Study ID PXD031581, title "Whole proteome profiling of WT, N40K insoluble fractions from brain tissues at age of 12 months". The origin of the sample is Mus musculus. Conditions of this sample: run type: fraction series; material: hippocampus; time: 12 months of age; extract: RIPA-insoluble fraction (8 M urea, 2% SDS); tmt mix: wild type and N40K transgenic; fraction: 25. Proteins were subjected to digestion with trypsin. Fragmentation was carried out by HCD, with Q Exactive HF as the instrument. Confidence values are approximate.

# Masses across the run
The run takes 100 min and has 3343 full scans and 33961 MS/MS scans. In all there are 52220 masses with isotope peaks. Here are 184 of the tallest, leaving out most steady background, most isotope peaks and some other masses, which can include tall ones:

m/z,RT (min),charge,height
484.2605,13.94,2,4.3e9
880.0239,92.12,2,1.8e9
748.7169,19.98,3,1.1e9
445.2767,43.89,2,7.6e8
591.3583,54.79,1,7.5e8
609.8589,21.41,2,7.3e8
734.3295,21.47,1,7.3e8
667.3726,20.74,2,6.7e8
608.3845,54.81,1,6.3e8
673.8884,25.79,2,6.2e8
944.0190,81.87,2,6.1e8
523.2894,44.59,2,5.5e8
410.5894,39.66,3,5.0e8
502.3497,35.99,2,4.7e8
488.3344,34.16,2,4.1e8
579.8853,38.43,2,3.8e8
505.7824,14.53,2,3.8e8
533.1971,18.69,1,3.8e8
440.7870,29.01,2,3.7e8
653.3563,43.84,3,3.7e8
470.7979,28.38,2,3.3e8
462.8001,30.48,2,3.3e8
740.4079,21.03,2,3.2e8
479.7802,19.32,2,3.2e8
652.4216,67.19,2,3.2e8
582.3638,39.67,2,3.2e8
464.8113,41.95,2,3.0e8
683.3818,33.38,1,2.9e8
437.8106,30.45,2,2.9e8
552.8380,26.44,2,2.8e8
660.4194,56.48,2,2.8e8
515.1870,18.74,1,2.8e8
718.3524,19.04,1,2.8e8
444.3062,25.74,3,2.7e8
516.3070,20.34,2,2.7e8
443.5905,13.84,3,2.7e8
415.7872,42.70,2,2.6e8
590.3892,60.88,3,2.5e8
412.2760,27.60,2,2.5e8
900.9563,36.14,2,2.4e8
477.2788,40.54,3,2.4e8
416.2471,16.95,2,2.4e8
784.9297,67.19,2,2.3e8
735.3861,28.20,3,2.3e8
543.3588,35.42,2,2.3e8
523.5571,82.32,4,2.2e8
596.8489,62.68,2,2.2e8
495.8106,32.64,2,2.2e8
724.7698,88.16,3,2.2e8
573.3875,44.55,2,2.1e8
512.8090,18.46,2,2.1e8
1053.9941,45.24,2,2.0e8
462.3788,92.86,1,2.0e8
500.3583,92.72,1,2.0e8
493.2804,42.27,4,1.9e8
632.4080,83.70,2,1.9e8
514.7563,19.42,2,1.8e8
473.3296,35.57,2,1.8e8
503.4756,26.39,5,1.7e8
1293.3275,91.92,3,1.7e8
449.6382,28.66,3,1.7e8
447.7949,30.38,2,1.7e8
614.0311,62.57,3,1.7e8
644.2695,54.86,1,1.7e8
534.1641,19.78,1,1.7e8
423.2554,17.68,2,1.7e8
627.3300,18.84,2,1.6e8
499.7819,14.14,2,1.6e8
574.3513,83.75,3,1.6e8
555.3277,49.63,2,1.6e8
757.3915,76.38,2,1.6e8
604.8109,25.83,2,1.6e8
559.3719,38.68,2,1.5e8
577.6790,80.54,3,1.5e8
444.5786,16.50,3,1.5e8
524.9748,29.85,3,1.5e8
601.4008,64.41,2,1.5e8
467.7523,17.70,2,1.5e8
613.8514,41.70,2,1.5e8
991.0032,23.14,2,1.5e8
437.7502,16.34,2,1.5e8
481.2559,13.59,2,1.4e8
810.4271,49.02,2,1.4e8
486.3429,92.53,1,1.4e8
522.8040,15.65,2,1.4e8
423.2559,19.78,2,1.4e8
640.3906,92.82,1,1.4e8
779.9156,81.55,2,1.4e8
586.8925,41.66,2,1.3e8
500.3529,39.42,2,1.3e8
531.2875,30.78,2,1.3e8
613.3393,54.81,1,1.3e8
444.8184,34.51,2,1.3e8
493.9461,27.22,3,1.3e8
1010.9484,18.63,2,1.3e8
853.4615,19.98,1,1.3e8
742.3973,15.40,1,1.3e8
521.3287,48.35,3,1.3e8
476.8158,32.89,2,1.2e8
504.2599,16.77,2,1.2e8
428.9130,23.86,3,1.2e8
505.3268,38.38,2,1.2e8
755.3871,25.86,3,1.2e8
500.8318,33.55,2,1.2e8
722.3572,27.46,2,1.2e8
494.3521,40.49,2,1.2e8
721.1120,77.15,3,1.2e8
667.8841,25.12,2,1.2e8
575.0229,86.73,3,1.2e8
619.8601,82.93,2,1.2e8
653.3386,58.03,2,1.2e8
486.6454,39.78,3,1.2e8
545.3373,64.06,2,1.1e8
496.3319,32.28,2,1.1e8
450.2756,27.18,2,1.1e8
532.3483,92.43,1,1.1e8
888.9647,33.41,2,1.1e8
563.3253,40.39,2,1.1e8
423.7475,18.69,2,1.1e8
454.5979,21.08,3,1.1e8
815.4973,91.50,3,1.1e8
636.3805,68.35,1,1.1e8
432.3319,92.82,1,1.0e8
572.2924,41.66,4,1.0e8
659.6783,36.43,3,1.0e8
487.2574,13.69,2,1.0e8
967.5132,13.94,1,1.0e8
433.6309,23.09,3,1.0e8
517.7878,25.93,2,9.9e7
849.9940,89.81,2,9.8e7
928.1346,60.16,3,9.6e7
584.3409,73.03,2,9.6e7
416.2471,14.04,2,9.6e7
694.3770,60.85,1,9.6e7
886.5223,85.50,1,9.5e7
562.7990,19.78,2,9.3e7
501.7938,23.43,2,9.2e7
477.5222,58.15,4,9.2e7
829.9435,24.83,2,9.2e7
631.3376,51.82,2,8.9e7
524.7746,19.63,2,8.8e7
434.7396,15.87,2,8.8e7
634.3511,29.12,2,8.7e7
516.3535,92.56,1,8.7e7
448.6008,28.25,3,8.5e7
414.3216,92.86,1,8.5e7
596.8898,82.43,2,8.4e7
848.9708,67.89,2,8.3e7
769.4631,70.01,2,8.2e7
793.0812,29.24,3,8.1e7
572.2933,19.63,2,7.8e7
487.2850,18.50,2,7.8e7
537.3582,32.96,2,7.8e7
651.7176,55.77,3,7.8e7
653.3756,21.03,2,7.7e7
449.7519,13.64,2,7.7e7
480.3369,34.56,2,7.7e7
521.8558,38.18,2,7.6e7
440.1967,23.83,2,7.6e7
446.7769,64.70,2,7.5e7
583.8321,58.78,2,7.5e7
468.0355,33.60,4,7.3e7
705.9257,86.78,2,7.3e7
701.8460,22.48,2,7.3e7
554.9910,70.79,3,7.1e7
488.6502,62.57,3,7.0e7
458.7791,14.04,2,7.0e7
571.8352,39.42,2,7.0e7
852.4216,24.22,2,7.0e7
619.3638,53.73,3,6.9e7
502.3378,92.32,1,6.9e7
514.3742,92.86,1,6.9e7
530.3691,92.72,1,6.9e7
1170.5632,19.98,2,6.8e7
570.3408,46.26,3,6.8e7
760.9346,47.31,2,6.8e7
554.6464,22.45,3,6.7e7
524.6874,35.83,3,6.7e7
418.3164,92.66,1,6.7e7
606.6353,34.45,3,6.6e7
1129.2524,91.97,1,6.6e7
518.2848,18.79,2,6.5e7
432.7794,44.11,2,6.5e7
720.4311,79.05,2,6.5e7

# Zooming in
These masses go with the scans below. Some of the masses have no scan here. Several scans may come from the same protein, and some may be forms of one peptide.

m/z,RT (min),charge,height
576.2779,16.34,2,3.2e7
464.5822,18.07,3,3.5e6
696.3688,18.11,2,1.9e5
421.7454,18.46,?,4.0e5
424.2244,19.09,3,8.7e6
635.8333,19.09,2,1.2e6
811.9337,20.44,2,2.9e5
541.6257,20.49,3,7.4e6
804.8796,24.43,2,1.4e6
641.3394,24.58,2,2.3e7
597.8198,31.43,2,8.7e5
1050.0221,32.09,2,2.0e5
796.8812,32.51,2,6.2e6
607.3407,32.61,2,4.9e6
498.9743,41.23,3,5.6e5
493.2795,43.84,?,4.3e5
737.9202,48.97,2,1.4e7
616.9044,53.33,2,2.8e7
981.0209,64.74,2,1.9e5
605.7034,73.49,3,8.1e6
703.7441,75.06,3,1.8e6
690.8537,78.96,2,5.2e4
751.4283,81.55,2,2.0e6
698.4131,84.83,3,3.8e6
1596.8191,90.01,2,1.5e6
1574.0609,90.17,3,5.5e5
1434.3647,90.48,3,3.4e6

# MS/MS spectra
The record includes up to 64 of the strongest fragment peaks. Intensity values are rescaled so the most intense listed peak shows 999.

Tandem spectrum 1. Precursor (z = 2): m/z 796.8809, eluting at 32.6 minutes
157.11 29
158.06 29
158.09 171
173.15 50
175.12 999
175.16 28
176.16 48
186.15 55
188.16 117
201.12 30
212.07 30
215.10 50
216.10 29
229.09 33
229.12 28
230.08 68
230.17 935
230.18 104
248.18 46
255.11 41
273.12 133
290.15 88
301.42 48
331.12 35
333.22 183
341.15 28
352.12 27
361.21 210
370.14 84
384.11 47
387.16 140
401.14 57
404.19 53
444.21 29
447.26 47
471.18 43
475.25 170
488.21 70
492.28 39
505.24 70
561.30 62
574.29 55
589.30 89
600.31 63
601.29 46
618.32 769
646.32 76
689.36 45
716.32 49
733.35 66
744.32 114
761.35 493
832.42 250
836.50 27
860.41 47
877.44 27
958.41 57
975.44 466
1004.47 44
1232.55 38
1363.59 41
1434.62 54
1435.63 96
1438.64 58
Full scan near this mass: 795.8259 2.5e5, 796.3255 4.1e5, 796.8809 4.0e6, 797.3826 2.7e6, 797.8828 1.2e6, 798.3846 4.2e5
Matched peaks:
- 157.11: y1-H2O
- 158.09: y1-NH3
- 175.12: y1
- 201.12: int. DL-CO
- 215.10: int. DV
- 216.10: int. TN
- 229.09: int. NN
- 229.12: int. DL
- 230.08: int. ND
- 230.17: intact tag
- 273.12: y2-NH3
- 290.15: y2
- 331.12: int. TND
- 333.22: a1
- 361.21: b1
- 387.16: y3-NH3
- 401.14: int. NNGD
- 404.19: y3
- 444.21: int. DLTN
- 447.26: a2
- 475.25: b2
- 488.21: y4-NH3
- 505.24: y4
- 561.30: a3
- 589.30: b3
- 600.31: y5-H2O
- 601.29: y5-NH3
- 618.32: y5
- 646.32: b4
- 716.32: y6-NH3
- 733.35: y6
- 744.32: b5-NH3
- 761.35: b5
- 832.42: y7
- 860.41: b6
- 958.41: b7-NH3
- 975.44: b7
- 1004.47: y9
- 1232.55: y11
Call: [TMT6plex]-MNNGDVDLTNDR, 0.99

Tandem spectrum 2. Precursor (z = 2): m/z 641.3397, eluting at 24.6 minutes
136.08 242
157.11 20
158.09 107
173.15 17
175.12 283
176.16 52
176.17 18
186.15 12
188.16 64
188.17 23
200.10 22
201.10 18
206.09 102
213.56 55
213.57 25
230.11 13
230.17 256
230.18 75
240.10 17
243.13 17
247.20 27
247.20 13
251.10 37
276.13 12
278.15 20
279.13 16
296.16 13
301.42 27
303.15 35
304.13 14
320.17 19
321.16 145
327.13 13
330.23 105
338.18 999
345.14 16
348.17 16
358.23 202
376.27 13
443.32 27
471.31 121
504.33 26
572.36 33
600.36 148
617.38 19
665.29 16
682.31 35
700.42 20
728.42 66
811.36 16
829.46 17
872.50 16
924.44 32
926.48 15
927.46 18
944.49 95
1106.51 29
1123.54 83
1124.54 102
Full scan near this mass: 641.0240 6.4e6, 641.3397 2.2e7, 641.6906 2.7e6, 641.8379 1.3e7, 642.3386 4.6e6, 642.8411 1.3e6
Matched peaks:
- 136.08: immonium Y
- 157.11: y1-H2O
- 158.09: y1-NH3
- 175.12: y1
- 230.11: int. QT
- 230.17: intact tag
- 243.13: int. LE
- 320.17: y2-H2O
- 321.16: y2-NH3
- 327.13: int. QTD-H2O
- 330.23: a1
- 338.18: y2
- 345.14: int. QTD
- 358.23: b1
- 443.32: a2
- 471.31: b2
- 572.36: a3
- 600.36: b3
- 665.29: y5-NH3
- 682.31: y5
- 700.42: a4
- 728.42: b4
- 811.36: y6
- 829.46: b5
- 924.44: y7
- 926.48: b6-H2O
- 927.46: b6-NH3
- 944.49: b6
Call: [TMT6plex]-QLEQTDYR, 0.99

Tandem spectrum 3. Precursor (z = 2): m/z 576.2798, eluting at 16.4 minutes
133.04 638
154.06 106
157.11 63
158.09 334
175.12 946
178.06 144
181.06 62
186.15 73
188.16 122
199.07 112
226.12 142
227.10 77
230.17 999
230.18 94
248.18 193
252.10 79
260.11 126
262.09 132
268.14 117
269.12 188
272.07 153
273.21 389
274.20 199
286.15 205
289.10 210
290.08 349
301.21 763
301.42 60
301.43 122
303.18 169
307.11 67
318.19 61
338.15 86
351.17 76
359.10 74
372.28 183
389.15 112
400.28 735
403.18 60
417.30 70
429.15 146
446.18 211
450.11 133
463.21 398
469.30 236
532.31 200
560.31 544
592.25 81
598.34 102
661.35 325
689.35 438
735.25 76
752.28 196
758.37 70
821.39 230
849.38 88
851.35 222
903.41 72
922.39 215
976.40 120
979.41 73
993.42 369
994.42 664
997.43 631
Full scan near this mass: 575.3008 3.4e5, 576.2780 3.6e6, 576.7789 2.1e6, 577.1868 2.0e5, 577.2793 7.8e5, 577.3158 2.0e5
Matched peaks:
- 133.04: immonium C(cam)
- 157.11: y1-H2O
- 158.09: y1-NH3
- 175.12: y1
- 230.17: intact tag
- 260.11: int. VC[Carbamidomethyl]
- 262.09: int. C[Carbamidomethyl]E-CO
- 272.07: int. C[Carbamidomethyl]E-H2O
- 273.21: a1
- 286.15: y2-NH3
- 289.10: int. C[Carbamidomethyl]Q
- 290.08: int. C[Carbamidomethyl]E
- 301.21: b1
- 303.18: y2
- 372.28: a2
- 389.15: int. VC[Carbamidomethyl]E
- 400.28: b2
- 446.18: y3-NH3
- 450.11: int. C[Carbamidomethyl]EC[Carbamidomethyl]
- 463.21: y3
- 532.31: a3
- 560.31: b3
- 592.25: y4
- 661.35: a4
- 689.35: b4
- 735.25: y5-NH3
- 752.28: y5
- 821.39: a5
- 849.38: b5
- 851.35: y6
Call: [TMT6plex]-AVC[Carbamidomethyl]EC[Carbamidomethyl]QR, 0.99

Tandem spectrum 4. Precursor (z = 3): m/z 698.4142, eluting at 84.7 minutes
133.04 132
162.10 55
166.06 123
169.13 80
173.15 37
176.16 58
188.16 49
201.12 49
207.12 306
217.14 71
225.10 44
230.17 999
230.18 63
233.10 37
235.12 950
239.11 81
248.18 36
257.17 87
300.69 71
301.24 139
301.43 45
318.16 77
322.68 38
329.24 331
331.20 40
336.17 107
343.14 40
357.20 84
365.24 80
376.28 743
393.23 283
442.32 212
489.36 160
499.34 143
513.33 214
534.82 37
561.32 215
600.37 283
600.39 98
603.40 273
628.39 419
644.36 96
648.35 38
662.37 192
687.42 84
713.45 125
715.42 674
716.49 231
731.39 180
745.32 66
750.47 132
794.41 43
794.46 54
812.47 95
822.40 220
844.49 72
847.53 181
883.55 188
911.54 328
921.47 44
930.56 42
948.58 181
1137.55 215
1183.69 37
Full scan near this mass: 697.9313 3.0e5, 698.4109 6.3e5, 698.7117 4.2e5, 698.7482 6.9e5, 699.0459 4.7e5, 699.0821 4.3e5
Matched peaks:
- 230.17: intact tag
- 301.24: a1
- 318.16: int. PHT-H2O
- 329.24: b1
- 336.17: int. PHT
- 376.28: y1
- 442.32: b2
- 489.36: y2
- 499.34: b3
- 600.39: a4
- 603.40: y3
- 628.39: b4
- 687.42: a5
- 715.42: b5
- 716.49: y4
- 794.46: b6-H2O
- 812.47: b6
- 847.53: y5
- 883.55: a7
- 911.54: b7
- 930.56: y6-H2O
- 948.58: y6
Call: [TMT6plex]-VLGESPVPHTMLNLK[TMT6plex], 0.99
Likely also present: [TMT6plex]-YPATC[Carbamidomethyl]VTDIMLSHK[TMT6plex], 3+, precursor 698.71. Ions: y2 513.33, b3 561.32, y3 600.37, b4 662.37, y4 713.45, b5 822.40, y5 844.49, b6 921.47, b8 1137.55

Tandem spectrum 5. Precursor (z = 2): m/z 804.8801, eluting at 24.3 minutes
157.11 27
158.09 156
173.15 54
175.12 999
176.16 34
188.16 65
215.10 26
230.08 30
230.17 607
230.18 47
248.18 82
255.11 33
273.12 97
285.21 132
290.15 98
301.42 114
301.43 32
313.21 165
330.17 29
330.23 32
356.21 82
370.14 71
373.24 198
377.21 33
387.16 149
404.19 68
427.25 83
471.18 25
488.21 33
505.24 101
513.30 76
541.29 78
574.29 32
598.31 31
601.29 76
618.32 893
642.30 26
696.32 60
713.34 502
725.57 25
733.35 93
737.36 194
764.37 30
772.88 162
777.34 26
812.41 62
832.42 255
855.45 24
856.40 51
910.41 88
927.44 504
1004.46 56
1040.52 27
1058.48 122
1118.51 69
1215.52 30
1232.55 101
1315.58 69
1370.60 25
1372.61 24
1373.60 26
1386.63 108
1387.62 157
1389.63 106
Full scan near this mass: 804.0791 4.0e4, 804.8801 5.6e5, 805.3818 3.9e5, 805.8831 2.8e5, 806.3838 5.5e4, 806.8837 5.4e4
Relative to scan 1, the neutral mass is about 16.00 Da heavier. Recurring here: scan 1's y2, y3, y4, y5, y6, y7, y9 and y11. Shifted by that mass: scan 1's b1 to 377.21, b5 to 777.34.
Matched peaks:
- 157.11: y1-H2O
- 158.09: y1-NH3
- 175.12: y1
- 215.10: int. DV
- 230.08: int. ND
- 230.17: intact tag
- 273.12: y2-NH3
- 290.15: y2
- 330.17: int. DLT
- 377.21: b1
- 387.16: y3-NH3
- 404.19: y3
- 427.25: b2-CH4SO
- 488.21: y4-NH3
- 505.24: y4
- 541.29: b3-CH4SO
- 598.31: b4-CH4SO
- 601.29: y5-NH3
- 618.32: y5
- 713.34: b5-CH4SO
- 733.35: y6
- 772.88: parent-CH4SO²⁺
- 777.34: b5
- 812.41: b6-CH4SO
- 832.42: y7
- 927.44: b7-CH4SO
- 1004.46: y9
- 1040.52: b8-CH4SO
- 1118.51: y10
- 1215.52: y11-NH3
- 1232.55: y11
Call: [TMT6plex]-M[Oxidation]NNGDVDLTNDR, 0.99

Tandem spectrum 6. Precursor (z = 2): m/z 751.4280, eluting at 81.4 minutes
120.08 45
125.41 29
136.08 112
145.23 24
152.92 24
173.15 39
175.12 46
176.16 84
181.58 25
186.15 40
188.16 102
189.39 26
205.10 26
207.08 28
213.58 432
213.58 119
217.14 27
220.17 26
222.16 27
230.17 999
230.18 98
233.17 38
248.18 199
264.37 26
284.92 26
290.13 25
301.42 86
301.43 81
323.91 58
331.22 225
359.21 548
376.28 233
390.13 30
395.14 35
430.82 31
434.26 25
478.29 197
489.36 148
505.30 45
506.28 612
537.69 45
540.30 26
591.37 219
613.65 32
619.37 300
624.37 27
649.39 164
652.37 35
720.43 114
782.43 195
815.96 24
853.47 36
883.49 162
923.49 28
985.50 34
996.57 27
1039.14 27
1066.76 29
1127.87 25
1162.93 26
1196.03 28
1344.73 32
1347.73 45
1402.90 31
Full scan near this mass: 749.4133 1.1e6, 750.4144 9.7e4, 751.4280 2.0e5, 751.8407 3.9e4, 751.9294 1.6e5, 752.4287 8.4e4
Matched peaks:
- 120.08: immonium F
- 136.08: immonium Y
- 230.17: intact tag
- 331.22: a1
- 359.21: b1
- 376.28: y1
- 395.14: int. YAC[Carbamidomethyl]
- 478.29: a2
- 489.36: y2
- 506.28: b2
- 591.37: a3
- 619.37: b3
- 649.39: y3
- 720.43: y4
- 782.43: b4
- 853.47: b5
- 883.49: y5
- 996.57: y6
Call: [TMT6plex]-EFIYAC[Carbamidomethyl]LK[TMT6plex], 0.99

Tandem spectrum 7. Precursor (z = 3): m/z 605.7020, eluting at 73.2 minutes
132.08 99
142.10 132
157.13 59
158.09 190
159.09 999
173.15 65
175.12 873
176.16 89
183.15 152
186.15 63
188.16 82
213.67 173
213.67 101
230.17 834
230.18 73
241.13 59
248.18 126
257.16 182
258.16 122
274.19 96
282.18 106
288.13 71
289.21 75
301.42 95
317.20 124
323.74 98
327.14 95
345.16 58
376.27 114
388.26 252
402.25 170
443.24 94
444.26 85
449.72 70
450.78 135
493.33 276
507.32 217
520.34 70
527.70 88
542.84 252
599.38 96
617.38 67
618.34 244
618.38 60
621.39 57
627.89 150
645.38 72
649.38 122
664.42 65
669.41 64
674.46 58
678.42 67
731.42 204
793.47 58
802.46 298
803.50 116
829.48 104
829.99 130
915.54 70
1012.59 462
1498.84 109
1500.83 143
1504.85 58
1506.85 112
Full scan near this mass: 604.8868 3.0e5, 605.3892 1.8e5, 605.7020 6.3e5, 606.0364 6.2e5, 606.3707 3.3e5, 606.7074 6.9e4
Matched peaks:
- 158.09: y1-NH3
- 159.09: immonium W
- 175.12: y1
- 230.17: intact tag
- 257.16: y2-NH3
- 274.19: y2
- 282.18: int. PIA
- 288.13: int. TW
- 289.21: a1
- 317.20: b1
- 327.14: int. GTW-H2O
- 345.16: int. GTW
- 402.25: b3²⁺
- 443.24: y3-NH3
- 450.78: b4²⁺
- 507.32: b5²⁺
- 542.84: b6²⁺
- 599.38: b7²⁺
- 618.34: y5
- 627.89: b8²⁺
- 669.41: b9-H2O²⁺
- 674.46: b2
- 678.42: b9²⁺
- 731.42: y6
- 802.46: y7
- 803.50: b3
- 915.54: y8
- 1012.59: y9
Call: [TMT6plex]-SK[TMT6plex]EPIALGTWVR, 0.99

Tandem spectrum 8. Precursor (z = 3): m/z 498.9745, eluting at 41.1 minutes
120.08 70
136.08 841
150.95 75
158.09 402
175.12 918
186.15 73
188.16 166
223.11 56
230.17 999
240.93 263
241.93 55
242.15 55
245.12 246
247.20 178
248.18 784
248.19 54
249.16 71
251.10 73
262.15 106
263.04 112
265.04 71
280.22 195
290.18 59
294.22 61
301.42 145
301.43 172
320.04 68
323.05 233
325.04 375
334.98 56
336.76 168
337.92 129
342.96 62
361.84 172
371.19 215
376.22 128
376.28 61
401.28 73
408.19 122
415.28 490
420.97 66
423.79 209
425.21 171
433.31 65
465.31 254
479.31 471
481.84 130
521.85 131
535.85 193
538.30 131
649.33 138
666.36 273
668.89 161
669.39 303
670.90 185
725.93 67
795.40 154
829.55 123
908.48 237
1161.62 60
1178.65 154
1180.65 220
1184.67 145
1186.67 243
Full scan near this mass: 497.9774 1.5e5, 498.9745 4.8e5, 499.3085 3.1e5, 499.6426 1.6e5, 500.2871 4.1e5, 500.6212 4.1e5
Matched peaks:
- 136.08: immonium Y
- 158.09: y1-NH3
- 175.12: y1
- 230.17: intact tag
- 245.12: y2-NH3
- 262.15: y2
- 294.22: b1²⁺
- 371.19: int. LEQ
- 408.19: y3-NH3
- 415.28: b3²⁺
- 425.21: y3
- 479.31: b4²⁺
- 535.85: b5²⁺
- 538.30: y4
- 649.33: y5-NH3
- 666.36: y5
- 795.40: y6
- 829.55: b3
- 908.48: y7
Call: [TMT6plex]-K[TMT6plex]LEQLYSR, 0.99

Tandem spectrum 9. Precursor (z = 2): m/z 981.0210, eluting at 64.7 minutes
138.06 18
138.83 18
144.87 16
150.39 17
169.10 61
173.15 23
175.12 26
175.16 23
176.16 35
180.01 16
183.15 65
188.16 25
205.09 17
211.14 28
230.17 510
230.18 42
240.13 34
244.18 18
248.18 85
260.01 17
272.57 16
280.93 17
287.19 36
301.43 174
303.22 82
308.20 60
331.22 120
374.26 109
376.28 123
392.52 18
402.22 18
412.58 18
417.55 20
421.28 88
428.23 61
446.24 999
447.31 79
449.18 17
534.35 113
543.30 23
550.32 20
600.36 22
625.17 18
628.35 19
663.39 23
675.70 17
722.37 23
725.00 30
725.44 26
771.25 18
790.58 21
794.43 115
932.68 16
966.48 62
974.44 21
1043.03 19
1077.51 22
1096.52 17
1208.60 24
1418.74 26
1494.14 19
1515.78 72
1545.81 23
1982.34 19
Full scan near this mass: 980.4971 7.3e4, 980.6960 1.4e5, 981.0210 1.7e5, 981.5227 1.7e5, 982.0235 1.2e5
Matched peaks:
- 183.15: int. PI-CO
- 211.14: int. PI
- 230.17: intact tag
- 303.22: a1
- 308.20: int. PPI
- 331.22: b1
- 376.28: y1
- 421.28: int. PPII
- 428.23: b2-H2O
- 446.24: b2
- 447.31: y2
- 534.35: y3
- 543.30: b3
- 550.32: int. PPIIE
- 663.39: y4
- 794.43: y5
- 966.48: y7
- 1077.51: y8-H2O
- 1208.60: y9
- 1418.74: y11
- 1515.78: y12
Call: [TMT6plex]-TDPPIIEGN[Deamidated]MESAK[TMT6plex], 0.95

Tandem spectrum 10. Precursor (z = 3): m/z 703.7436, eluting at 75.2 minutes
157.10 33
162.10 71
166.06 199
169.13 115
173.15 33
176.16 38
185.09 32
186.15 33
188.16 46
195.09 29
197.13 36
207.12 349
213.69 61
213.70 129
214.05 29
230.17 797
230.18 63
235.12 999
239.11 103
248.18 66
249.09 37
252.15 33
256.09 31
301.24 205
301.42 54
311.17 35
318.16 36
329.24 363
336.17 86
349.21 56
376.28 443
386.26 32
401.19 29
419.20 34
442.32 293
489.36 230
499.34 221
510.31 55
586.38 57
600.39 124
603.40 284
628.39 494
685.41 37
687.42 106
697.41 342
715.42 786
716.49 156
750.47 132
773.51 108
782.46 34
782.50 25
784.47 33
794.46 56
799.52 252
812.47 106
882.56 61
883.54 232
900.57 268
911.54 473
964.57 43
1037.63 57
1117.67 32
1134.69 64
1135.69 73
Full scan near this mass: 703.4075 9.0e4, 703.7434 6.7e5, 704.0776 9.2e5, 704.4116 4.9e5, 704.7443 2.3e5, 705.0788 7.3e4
Compared with scan 4, this peptide measures about 15.99 Da heavier. Shared peaks include that scan's b4, b5, b6, b7, y1, y2, y3 and y4. Shifted by that mass: that scan's y6 to 964.57.
Matched peaks:
- 157.10: int. SP-CO
- 169.13: int. PV-CO
- 185.09: int. SP
- 197.13: int. PV
- 207.12: int. PH-CO
- 230.17: intact tag
- 235.12: int. PH
- 239.11: int. HT
- 249.09: int. TM[Oxidation]
- 301.24: a1
- 318.16: int. PHT-H2O
- 329.24: b1
- 336.17: int. PHT
- 376.28: y1
- 442.32: b2
- 489.36: y2
- 499.34: b3
- 586.38: y3-NH3
- 600.39: a4
- 603.40: y3
- 628.39: b4
- 687.42: a5
- 697.41: b5-H2O
- 715.42: b5
- 716.49: y4
- 784.47: a6
- 794.46: b6-H2O
- 799.52: y5-CH4SO
- 812.47: b6
- 883.54: a7
- 900.57: y6-CH4SO
- 911.54: b7
- 964.57: y6
- 1037.63: y7-CH4SO
- 1134.69: y8-CH4SO
- 1135.69: y8-CH4SO+i
Call: [TMT6plex]-VLGESPVPHTM[Oxidation]LNLK[TMT6plex], 0.99

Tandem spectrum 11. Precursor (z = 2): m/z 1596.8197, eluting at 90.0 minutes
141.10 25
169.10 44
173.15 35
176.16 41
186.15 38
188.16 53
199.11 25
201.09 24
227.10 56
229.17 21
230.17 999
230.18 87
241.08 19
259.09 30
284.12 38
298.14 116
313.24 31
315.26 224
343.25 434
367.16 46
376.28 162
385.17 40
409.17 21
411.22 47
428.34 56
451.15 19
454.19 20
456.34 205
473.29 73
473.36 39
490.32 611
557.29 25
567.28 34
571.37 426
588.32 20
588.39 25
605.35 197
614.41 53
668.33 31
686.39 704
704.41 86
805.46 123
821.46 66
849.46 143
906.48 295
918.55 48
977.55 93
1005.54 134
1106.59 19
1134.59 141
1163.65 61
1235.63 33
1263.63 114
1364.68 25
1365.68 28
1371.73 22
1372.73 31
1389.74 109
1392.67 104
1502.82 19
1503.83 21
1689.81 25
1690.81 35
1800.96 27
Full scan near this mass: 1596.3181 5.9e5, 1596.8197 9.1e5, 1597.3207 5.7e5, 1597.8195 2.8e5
Matched peaks:
- 141.10: int. PA-CO
- 169.10: int. PA
- 199.11: int. EP-CO
- 201.09: int. AE
- 227.10: int. EP
- 230.17: intact tag
- 241.08: int. EE-H2O
- 259.09: int. EE
- 284.12: int. PEG
- 298.14: int. EPA
- 315.26: a1
- 343.25: b1
- 376.28: y1
- 385.17: int. PEGT
- 411.22: int. PAEL
- 428.34: a2
- 451.15: int. DDYG
- 456.34: b2
- 473.29: y2-NH3
- 490.32: y2
- 571.37: b3
- 588.32: y3-NH3
- 605.35: y3
- 686.39: b4
- 704.41: y4
- 805.46: y5
- 821.46: a5
- 849.46: b5
- 906.48: b6
- 918.55: y6
- 977.55: a7
- 1005.54: b7
- 1106.59: a8
- 1134.59: b8
- 1163.65: y9
- 1235.63: a9
- 1263.63: b9
- 1364.68: a10
- 1365.68: a10+i
- 1371.73: y11-H2O
- 1372.73: y11-H2O+i
- 1389.74: y11
- 1392.67: b10
- 1502.82: y12
- 1503.83: y12+i
- 1689.81: b13
- 1690.81: b13+i
Call: [TMT6plex]-LIDDYGVEEEPAELPEGTSLTVDNK[TMT6plex] selected as M+1, 0.99

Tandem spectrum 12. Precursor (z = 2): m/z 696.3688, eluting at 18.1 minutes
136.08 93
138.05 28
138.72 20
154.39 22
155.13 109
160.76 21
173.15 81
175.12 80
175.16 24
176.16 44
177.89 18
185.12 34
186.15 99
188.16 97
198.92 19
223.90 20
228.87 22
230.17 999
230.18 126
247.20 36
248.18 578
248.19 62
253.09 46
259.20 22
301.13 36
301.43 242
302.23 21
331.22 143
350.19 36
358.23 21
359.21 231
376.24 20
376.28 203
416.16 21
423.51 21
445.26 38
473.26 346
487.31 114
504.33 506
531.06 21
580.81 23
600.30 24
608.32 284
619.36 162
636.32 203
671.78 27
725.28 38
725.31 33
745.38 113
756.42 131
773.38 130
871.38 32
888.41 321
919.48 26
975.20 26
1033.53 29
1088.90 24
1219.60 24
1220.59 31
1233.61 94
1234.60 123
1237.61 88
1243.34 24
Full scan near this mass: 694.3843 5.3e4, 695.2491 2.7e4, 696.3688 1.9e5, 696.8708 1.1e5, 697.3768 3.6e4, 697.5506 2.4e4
Matched peaks:
- 136.08: immonium Y
- 230.17: intact tag
- 253.09: int. HD
- 301.13: int. YH
- 331.22: a1
- 359.21: b1
- 376.28: y1
- 416.16: int. YHD
- 445.26: a2
- 473.26: b2
- 487.31: y2-NH3
- 504.33: y2
- 608.32: a3
- 619.36: y3
- 636.32: b3
- 745.38: a4
- 756.42: y4
- 773.38: b4
- 871.38: b5-NH3
- 888.41: b5
- 919.48: y5
- 1033.53: y6
Call: [TMT6plex]-ENYHDQK[TMT6plex], 0.99

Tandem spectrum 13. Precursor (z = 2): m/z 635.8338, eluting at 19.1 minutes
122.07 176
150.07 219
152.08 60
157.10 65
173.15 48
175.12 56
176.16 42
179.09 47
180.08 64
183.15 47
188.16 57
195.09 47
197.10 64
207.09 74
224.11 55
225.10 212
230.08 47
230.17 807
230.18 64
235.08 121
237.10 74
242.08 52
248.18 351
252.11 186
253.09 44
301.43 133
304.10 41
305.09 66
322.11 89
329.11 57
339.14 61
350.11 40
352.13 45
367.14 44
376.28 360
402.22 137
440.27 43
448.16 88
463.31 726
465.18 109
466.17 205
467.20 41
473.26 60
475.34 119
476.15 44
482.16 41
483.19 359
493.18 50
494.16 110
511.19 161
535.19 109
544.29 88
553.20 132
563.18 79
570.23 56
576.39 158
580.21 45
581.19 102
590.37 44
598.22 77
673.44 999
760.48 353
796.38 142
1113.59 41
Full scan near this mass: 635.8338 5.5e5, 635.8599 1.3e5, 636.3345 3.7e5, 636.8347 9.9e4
Matched peaks:
- 230.17: intact tag
- 242.08: b3-H2O
- 339.14: int. NHS
- 367.14: int. DNH
- 376.28: y1
- 440.27: y6-H2O²⁺
- 463.31: y2
- 483.19: a5
- 493.18: b5-H2O
- 494.16: b5-NH3
- 511.19: b5
- 570.23: a6
- 576.39: y3
- 580.21: b6-H2O
- 581.19: b6-NH3
- 598.22: b6
- 673.44: y4
- 760.48: y5
Call: GSDNHSPISK[TMT6plex], 0.99

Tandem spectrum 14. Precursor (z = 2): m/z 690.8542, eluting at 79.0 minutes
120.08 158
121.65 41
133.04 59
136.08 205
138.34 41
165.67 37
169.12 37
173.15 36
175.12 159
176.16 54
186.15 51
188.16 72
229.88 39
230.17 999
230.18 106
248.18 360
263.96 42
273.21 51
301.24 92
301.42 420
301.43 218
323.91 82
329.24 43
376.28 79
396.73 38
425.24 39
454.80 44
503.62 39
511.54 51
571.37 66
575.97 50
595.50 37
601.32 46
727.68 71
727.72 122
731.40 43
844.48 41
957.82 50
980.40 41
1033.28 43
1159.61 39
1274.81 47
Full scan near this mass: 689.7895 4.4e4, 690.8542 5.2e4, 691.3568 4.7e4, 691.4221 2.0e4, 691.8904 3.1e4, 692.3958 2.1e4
Matched peaks:
- 133.04: immonium C(cam)
- 175.12: y1
- 230.17: intact tag
- 301.24: a1
- 329.24: b1
- 571.37: b3
- 731.40: b4
- 844.48: b5
Call: [TMT6plex]-VLEC[Carbamidomethyl]LMAC[Carbamidomethyl]R, 0.75

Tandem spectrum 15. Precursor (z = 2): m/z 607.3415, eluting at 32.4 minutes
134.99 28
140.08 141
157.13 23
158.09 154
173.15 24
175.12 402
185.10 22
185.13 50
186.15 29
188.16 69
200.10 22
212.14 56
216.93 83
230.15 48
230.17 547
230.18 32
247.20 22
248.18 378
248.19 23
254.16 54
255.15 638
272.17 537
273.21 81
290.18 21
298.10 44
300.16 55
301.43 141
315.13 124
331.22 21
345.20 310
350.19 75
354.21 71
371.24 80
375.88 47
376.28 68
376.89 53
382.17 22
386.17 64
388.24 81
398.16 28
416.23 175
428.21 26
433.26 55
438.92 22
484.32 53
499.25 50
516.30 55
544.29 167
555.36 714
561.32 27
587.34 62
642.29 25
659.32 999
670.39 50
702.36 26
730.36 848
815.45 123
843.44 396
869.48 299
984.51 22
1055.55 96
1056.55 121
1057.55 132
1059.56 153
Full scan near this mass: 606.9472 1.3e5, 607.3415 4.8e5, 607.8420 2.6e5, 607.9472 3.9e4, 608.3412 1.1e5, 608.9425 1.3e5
Matched peaks:
- 157.13: int. AL-CO
- 158.09: y1-NH3
- 175.12: y1
- 185.13: int. AL
- 200.10: int. AQ
- 230.17: intact tag
- 254.16: y2-H2O
- 255.15: y2-NH3
- 272.17: y2
- 300.16: int. DAL
- 315.13: int. AQD
- 345.20: b1
- 354.21: y3-NH3
- 371.24: y3
- 386.17: int. AQDA
- 388.24: a2
- 416.23: b2
- 428.21: int. QDAL
- 484.32: y4
- 516.30: a3
- 544.29: b3
- 555.36: y5
- 642.29: b4-NH3
- 659.32: b4
- 670.39: y6
- 702.36: a5
- 730.36: b5
- 815.45: a6
- 843.44: b6
- 869.48: y8
Call: [TMT6plex]-DAQDALVPR, 0.99

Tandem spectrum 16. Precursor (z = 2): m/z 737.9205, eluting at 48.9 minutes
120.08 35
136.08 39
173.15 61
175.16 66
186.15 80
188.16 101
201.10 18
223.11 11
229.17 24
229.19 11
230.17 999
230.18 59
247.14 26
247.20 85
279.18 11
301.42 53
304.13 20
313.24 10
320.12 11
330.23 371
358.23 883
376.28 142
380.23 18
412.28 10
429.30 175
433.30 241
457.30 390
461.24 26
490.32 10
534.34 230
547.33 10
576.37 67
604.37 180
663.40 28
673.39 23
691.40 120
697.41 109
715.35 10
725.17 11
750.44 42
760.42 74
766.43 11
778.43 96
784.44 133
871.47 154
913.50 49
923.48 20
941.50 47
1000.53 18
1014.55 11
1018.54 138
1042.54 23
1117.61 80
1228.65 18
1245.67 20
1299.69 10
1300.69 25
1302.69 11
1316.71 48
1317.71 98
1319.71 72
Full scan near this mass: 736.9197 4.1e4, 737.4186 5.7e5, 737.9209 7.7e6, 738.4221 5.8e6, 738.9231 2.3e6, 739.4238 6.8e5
Matched peaks:
- 120.08: immonium F
- 136.08: immonium Y
- 230.17: intact tag
- 247.14: int. VF
- 330.23: a1
- 358.23: b1
- 376.28: y1
- 429.30: a2
- 433.30: y2
- 457.30: b2
- 534.34: y3
- 576.37: a3
- 604.37: b3
- 663.40: a4
- 673.39: b4-H2O
- 691.40: b4
- 697.41: y4
- 750.44: a5
- 760.42: b5-H2O
- 766.43: y5-H2O
- 778.43: b5
- 784.44: y5
- 871.47: y6
- 913.50: a6
- 923.48: b6-H2O
- 941.50: b6
- 1000.53: y7-H2O
- 1014.55: a7
- 1018.54: y7
- 1042.54: b7
- 1117.61: y8
Call: [TMT6plex]-QVFSSYTGK[TMT6plex], 0.99

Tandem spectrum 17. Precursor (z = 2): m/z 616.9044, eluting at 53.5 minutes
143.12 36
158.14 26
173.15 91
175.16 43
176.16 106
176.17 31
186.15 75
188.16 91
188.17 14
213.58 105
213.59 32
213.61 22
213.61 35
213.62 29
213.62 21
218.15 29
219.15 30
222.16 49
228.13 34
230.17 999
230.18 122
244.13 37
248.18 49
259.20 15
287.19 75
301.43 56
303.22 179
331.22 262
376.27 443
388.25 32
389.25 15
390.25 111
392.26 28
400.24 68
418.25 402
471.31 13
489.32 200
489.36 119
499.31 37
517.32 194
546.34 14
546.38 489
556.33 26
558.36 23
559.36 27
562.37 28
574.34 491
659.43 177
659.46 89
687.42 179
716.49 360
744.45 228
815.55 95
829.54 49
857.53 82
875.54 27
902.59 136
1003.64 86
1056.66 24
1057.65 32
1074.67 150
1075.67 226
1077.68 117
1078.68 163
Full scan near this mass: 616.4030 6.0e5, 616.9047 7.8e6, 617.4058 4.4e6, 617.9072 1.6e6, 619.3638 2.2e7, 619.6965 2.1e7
Matched peaks:
- 228.13: int. GIG
- 230.17: intact tag
- 244.13: int. SVG
- 303.22: a1
- 331.22: b1
- 376.27: y1
- 390.25: a2
- 400.24: b2-H2O
- 418.25: b2
- 489.32: a3
- 489.36: y2
- 499.31: b3-H2O
- 517.32: b3
- 546.34: a4
- 546.38: y3
- 556.33: b4-H2O
- 574.34: b4
- 659.43: a5
- 659.46: y4
- 687.42: b5
- 716.49: y5
- 744.45: b6
- 815.55: y6
- 829.54: a7
- 857.53: b7
- 902.59: y7
Call: [TMT6plex]-TSVGIGLK[TMT6plex], 0.99

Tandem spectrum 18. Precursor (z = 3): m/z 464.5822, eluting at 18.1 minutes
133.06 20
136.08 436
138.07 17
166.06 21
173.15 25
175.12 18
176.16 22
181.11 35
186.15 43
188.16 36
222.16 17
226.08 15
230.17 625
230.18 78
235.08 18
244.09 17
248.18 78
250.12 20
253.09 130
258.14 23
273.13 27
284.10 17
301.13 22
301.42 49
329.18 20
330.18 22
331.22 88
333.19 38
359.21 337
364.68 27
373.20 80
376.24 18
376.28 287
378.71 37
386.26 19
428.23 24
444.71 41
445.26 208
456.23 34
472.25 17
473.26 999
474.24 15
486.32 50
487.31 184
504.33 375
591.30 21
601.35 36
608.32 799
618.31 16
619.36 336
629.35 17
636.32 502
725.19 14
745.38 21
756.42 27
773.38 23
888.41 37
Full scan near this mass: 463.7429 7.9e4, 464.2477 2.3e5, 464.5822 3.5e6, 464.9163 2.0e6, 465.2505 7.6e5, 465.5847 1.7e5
The same neutral mass as scan 12, at another charge and at about the same time. Shared peaks include scan 12's b2, b3, b4, b5, y1, y2, y3 and y4.
Matched peaks:
- 136.08: immonium Y
- 230.17: intact tag
- 244.09: int. DQ
- 253.09: int. HD
- 273.13: int. YH-CO
- 301.13: int. YH
- 331.22: a1
- 359.21: b1
- 376.28: y1
- 378.71: y4²⁺
- 444.71: b5²⁺
- 445.26: a2
- 456.23: b2-NH3
- 473.26: b2
- 486.32: y2-H2O
- 487.31: y2-NH3
- 504.33: y2
- 601.35: y3-H2O
- 608.32: a3
- 618.31: b3-H2O
- 619.36: y3
- 636.32: b3
- 745.38: a4
- 756.42: y4
- 773.38: b4
- 888.41: b5
Call: [TMT6plex]-ENYHDQK[TMT6plex], 0.99

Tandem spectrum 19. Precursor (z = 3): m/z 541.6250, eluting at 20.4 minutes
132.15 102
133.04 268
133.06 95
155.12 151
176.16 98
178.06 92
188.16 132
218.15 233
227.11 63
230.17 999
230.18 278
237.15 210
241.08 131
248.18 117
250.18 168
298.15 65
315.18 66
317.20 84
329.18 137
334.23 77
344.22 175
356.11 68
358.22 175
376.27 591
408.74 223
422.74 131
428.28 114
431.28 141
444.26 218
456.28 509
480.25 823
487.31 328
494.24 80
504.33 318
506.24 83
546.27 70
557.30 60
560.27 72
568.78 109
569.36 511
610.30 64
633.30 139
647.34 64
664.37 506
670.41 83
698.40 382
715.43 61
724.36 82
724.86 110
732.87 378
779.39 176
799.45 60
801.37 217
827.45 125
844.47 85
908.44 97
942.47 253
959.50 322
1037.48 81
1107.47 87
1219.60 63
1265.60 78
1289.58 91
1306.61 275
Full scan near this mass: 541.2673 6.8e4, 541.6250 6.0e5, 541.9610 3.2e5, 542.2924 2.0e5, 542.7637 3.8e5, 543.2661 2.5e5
Matched peaks:
- 133.04: immonium C(cam)
- 230.17: intact tag
- 237.15: b2²⁺
- 317.20: b1
- 358.22: b4²⁺
- 376.27: y1
- 422.74: b5²⁺
- 456.28: b2-NH3
- 480.25: b6²⁺
- 487.31: y2-NH3
- 504.33: y2
- 560.27: b7²⁺
- 569.36: b3-NH3
- 647.34: y3-NH3
- 664.37: y3
- 698.40: b4-NH3
- 715.43: b4
- 779.39: y4
- 827.45: b5-NH3
- 844.47: b5
- 908.44: y5
- 942.47: b6-NH3
- 959.50: b6
- 1037.48: y6
Call: [TMT6plex]-SRIEEDC[Carbamidomethyl]QK[TMT6plex], 0.99

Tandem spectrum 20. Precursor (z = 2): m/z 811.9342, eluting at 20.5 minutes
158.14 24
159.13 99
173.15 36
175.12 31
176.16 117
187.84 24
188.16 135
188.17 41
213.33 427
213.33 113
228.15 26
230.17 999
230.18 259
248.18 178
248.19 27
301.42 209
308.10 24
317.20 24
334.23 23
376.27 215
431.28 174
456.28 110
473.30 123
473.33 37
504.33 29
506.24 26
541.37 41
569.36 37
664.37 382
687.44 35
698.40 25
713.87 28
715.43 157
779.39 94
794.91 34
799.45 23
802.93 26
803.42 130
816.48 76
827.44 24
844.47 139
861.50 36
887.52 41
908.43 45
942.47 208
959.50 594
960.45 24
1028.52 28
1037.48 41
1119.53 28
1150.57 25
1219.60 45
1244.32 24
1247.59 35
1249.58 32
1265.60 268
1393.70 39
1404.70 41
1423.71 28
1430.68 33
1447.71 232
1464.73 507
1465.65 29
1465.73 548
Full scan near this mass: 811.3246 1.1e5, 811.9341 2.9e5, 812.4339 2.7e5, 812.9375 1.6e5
The same neutral mass as scan 19, at another charge and at about the same time. The peaks in common include that scan's b5, b6, y1, y2, y3, y4, y5 and y6.
Matched peaks:
- 230.17: intact tag
- 317.20: b1
- 376.27: y1
- 456.28: b2-NH3
- 473.30: b2
- 504.33: y2
- 569.36: b3-NH3
- 664.37: y3
- 687.44: a4
- 698.40: b4-NH3
- 715.43: b4
- 779.39: y4
- 802.93: parent-H2O²⁺
- 803.42: parent-NH3²⁺
- 816.48: a5
- 827.44: b5-NH3
- 844.47: b5
- 908.43: y5
- 942.47: b6-NH3
- 959.50: b6
- 1037.48: y6
- 1119.53: b7
- 1150.57: y7
- 1219.60: a8
- 1247.59: b8
Call: [TMT6plex]-SRIEEDC[Carbamidomethyl]QK[TMT6plex], 0.99

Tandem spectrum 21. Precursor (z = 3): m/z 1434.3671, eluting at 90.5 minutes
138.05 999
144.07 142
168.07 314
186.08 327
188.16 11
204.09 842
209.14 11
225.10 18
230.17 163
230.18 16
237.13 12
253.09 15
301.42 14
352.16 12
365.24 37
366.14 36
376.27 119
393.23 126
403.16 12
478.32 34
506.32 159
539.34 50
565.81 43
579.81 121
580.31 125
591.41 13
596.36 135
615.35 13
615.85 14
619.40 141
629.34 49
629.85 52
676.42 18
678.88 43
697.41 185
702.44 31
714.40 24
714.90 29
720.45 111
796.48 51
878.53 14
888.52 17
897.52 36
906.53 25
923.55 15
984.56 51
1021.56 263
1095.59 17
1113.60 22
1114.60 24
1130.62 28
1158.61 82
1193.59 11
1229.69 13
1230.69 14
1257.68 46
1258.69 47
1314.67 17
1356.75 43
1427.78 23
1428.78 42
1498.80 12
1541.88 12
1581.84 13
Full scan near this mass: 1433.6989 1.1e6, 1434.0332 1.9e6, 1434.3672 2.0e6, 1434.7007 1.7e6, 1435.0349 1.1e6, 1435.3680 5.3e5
Matched peaks: none made
Call: unknown

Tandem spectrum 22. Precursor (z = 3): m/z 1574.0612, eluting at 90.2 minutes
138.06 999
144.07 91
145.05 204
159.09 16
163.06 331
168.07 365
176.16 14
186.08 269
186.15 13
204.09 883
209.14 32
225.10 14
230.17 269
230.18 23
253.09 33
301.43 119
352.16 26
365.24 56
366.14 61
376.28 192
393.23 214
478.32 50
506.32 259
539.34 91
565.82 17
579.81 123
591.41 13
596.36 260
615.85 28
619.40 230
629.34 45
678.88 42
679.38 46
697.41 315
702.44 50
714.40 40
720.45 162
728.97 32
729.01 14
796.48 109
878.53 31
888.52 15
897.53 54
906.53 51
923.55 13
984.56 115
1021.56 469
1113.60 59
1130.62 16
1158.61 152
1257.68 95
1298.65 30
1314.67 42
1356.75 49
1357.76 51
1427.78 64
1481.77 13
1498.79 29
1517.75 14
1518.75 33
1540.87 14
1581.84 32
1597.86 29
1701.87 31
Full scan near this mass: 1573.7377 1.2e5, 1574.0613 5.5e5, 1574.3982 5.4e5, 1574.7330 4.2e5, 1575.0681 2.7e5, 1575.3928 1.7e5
Matched peaks: none made
Call: no reliable match

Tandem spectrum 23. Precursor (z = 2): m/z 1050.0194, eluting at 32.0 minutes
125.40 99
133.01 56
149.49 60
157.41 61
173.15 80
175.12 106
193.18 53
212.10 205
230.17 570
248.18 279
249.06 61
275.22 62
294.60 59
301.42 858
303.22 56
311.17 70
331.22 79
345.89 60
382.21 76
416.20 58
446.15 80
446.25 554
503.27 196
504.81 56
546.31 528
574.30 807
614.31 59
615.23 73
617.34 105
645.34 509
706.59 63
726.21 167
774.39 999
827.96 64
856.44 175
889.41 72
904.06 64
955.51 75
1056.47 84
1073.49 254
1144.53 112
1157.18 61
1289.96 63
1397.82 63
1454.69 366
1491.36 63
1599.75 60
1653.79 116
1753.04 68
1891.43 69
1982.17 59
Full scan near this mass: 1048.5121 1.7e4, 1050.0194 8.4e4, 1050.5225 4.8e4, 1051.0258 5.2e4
Matched peaks:
- 175.12: y1
- 212.10: int. PN
- 230.17: intact tag
- 303.22: a1
- 311.17: int. PNV
- 331.22: b1
- 382.21: int. APNV
- 446.25: b2
- 503.27: b3
- 546.31: a4
- 574.30: b4
- 617.34: a5
- 645.34: b5
- 774.39: y9
- 856.44: b7
- 889.41: y10
- 955.51: b8
- 1056.47: y12-NH3
- 1073.49: y12
- 1144.53: y13
- 1454.69: y16
- 1653.79: y19
Call: [TMT6plex]-TDGAAPNVAPSDVGGGGGTNR, 0.99

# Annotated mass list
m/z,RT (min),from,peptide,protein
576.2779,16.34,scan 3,[TMT6plex]-AVC[Carbamidomethyl]EC[Carbamidomethyl]QR,Agrn
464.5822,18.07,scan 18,[TMT6plex]-ENYHDQK[TMT6plex],Sptb
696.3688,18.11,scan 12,[TMT6plex]-ENYHDQK[TMT6plex],Sptb
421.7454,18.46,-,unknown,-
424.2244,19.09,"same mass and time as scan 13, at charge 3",GSDNHSPISK[TMT6plex],Cntn1
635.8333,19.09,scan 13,GSDNHSPISK[TMT6plex],Cntn1
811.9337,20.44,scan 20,[TMT6plex]-SRIEEDC[Carbamidomethyl]QK[TMT6plex],Myd88
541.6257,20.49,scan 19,[TMT6plex]-SRIEEDC[Carbamidomethyl]QK[TMT6plex],Myd88
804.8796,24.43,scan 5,[TMT6plex]-M[Oxidation]NNGDVDLTNDR,Cntn1
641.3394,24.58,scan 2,[TMT6plex]-QLEQTDYR,Myd88
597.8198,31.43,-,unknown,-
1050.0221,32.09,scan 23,[TMT6plex]-TDGAAPNVAPSDVGGGGGTNR,Cntn1
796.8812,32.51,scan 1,[TMT6plex]-MNNGDVDLTNDR,Cntn1
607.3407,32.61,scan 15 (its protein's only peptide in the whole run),[TMT6plex]-DAQDALVPR,Tceal5 (or a close relative) (rests on one peptide)
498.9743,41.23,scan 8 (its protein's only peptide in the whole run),[TMT6plex]-K[TMT6plex]LEQLYSR,Dcun1d2 (rests on one peptide)
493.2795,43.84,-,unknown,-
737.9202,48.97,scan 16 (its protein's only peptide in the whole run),[TMT6plex]-QVFSSYTGK[TMT6plex],Ptprz1 (rests on one peptide)
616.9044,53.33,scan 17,[TMT6plex]-TSVGIGLK[TMT6plex],Agrn
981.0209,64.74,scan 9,[TMT6plex]-TDPPIIEGN[Deamidated]MESAK[TMT6plex],Cntn1
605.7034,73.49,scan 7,[TMT6plex]-SK[TMT6plex]EPIALGTWVR,Agrn
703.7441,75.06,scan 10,[TMT6plex]-VLGESPVPHTM[Oxidation]LNLK[TMT6plex],a variant or close relative of Agrn
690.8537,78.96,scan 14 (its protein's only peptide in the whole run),[TMT6plex]-VLEC[Carbamidomethyl]LMAC[Carbamidomethyl]R (uncertain),"IntS13, if the peptide is right (rests on one peptide)"
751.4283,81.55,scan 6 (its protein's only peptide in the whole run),[TMT6plex]-EFIYAC[Carbamidomethyl]LK[TMT6plex],Exoc6b (rests on one peptide)
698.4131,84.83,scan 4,[TMT6plex]-VLGESPVPHTMLNLK[TMT6plex],a variant or close relative of Agrn
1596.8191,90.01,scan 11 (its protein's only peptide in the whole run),[TMT6plex]-LIDDYGVEEEPAELPEGTSLTVDNK[TMT6plex] selected as M+1,Pura (rests on one peptide)
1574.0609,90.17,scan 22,unknown,-
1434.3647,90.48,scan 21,unknown,-

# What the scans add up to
- Scans 1, 5, 9, 13 and 23: 4 peptides of Contactin-1 (Cntn1, P12960). These scans cover residues 79-90, 629-638, 656-669 and 703-723 of its 1020 residues.
- Scans 2, 19 and 20: 2 peptides of Myeloid differentiation primary response protein MyD88 (Myd88, P22366). These scans cover residues 107-115 and 181-188 of its 296 residues.
- Scans 3, 4, 7, 10 and 17: 4 peptides of Agrin (Agrn, A2ASQ1) or of its close relatives.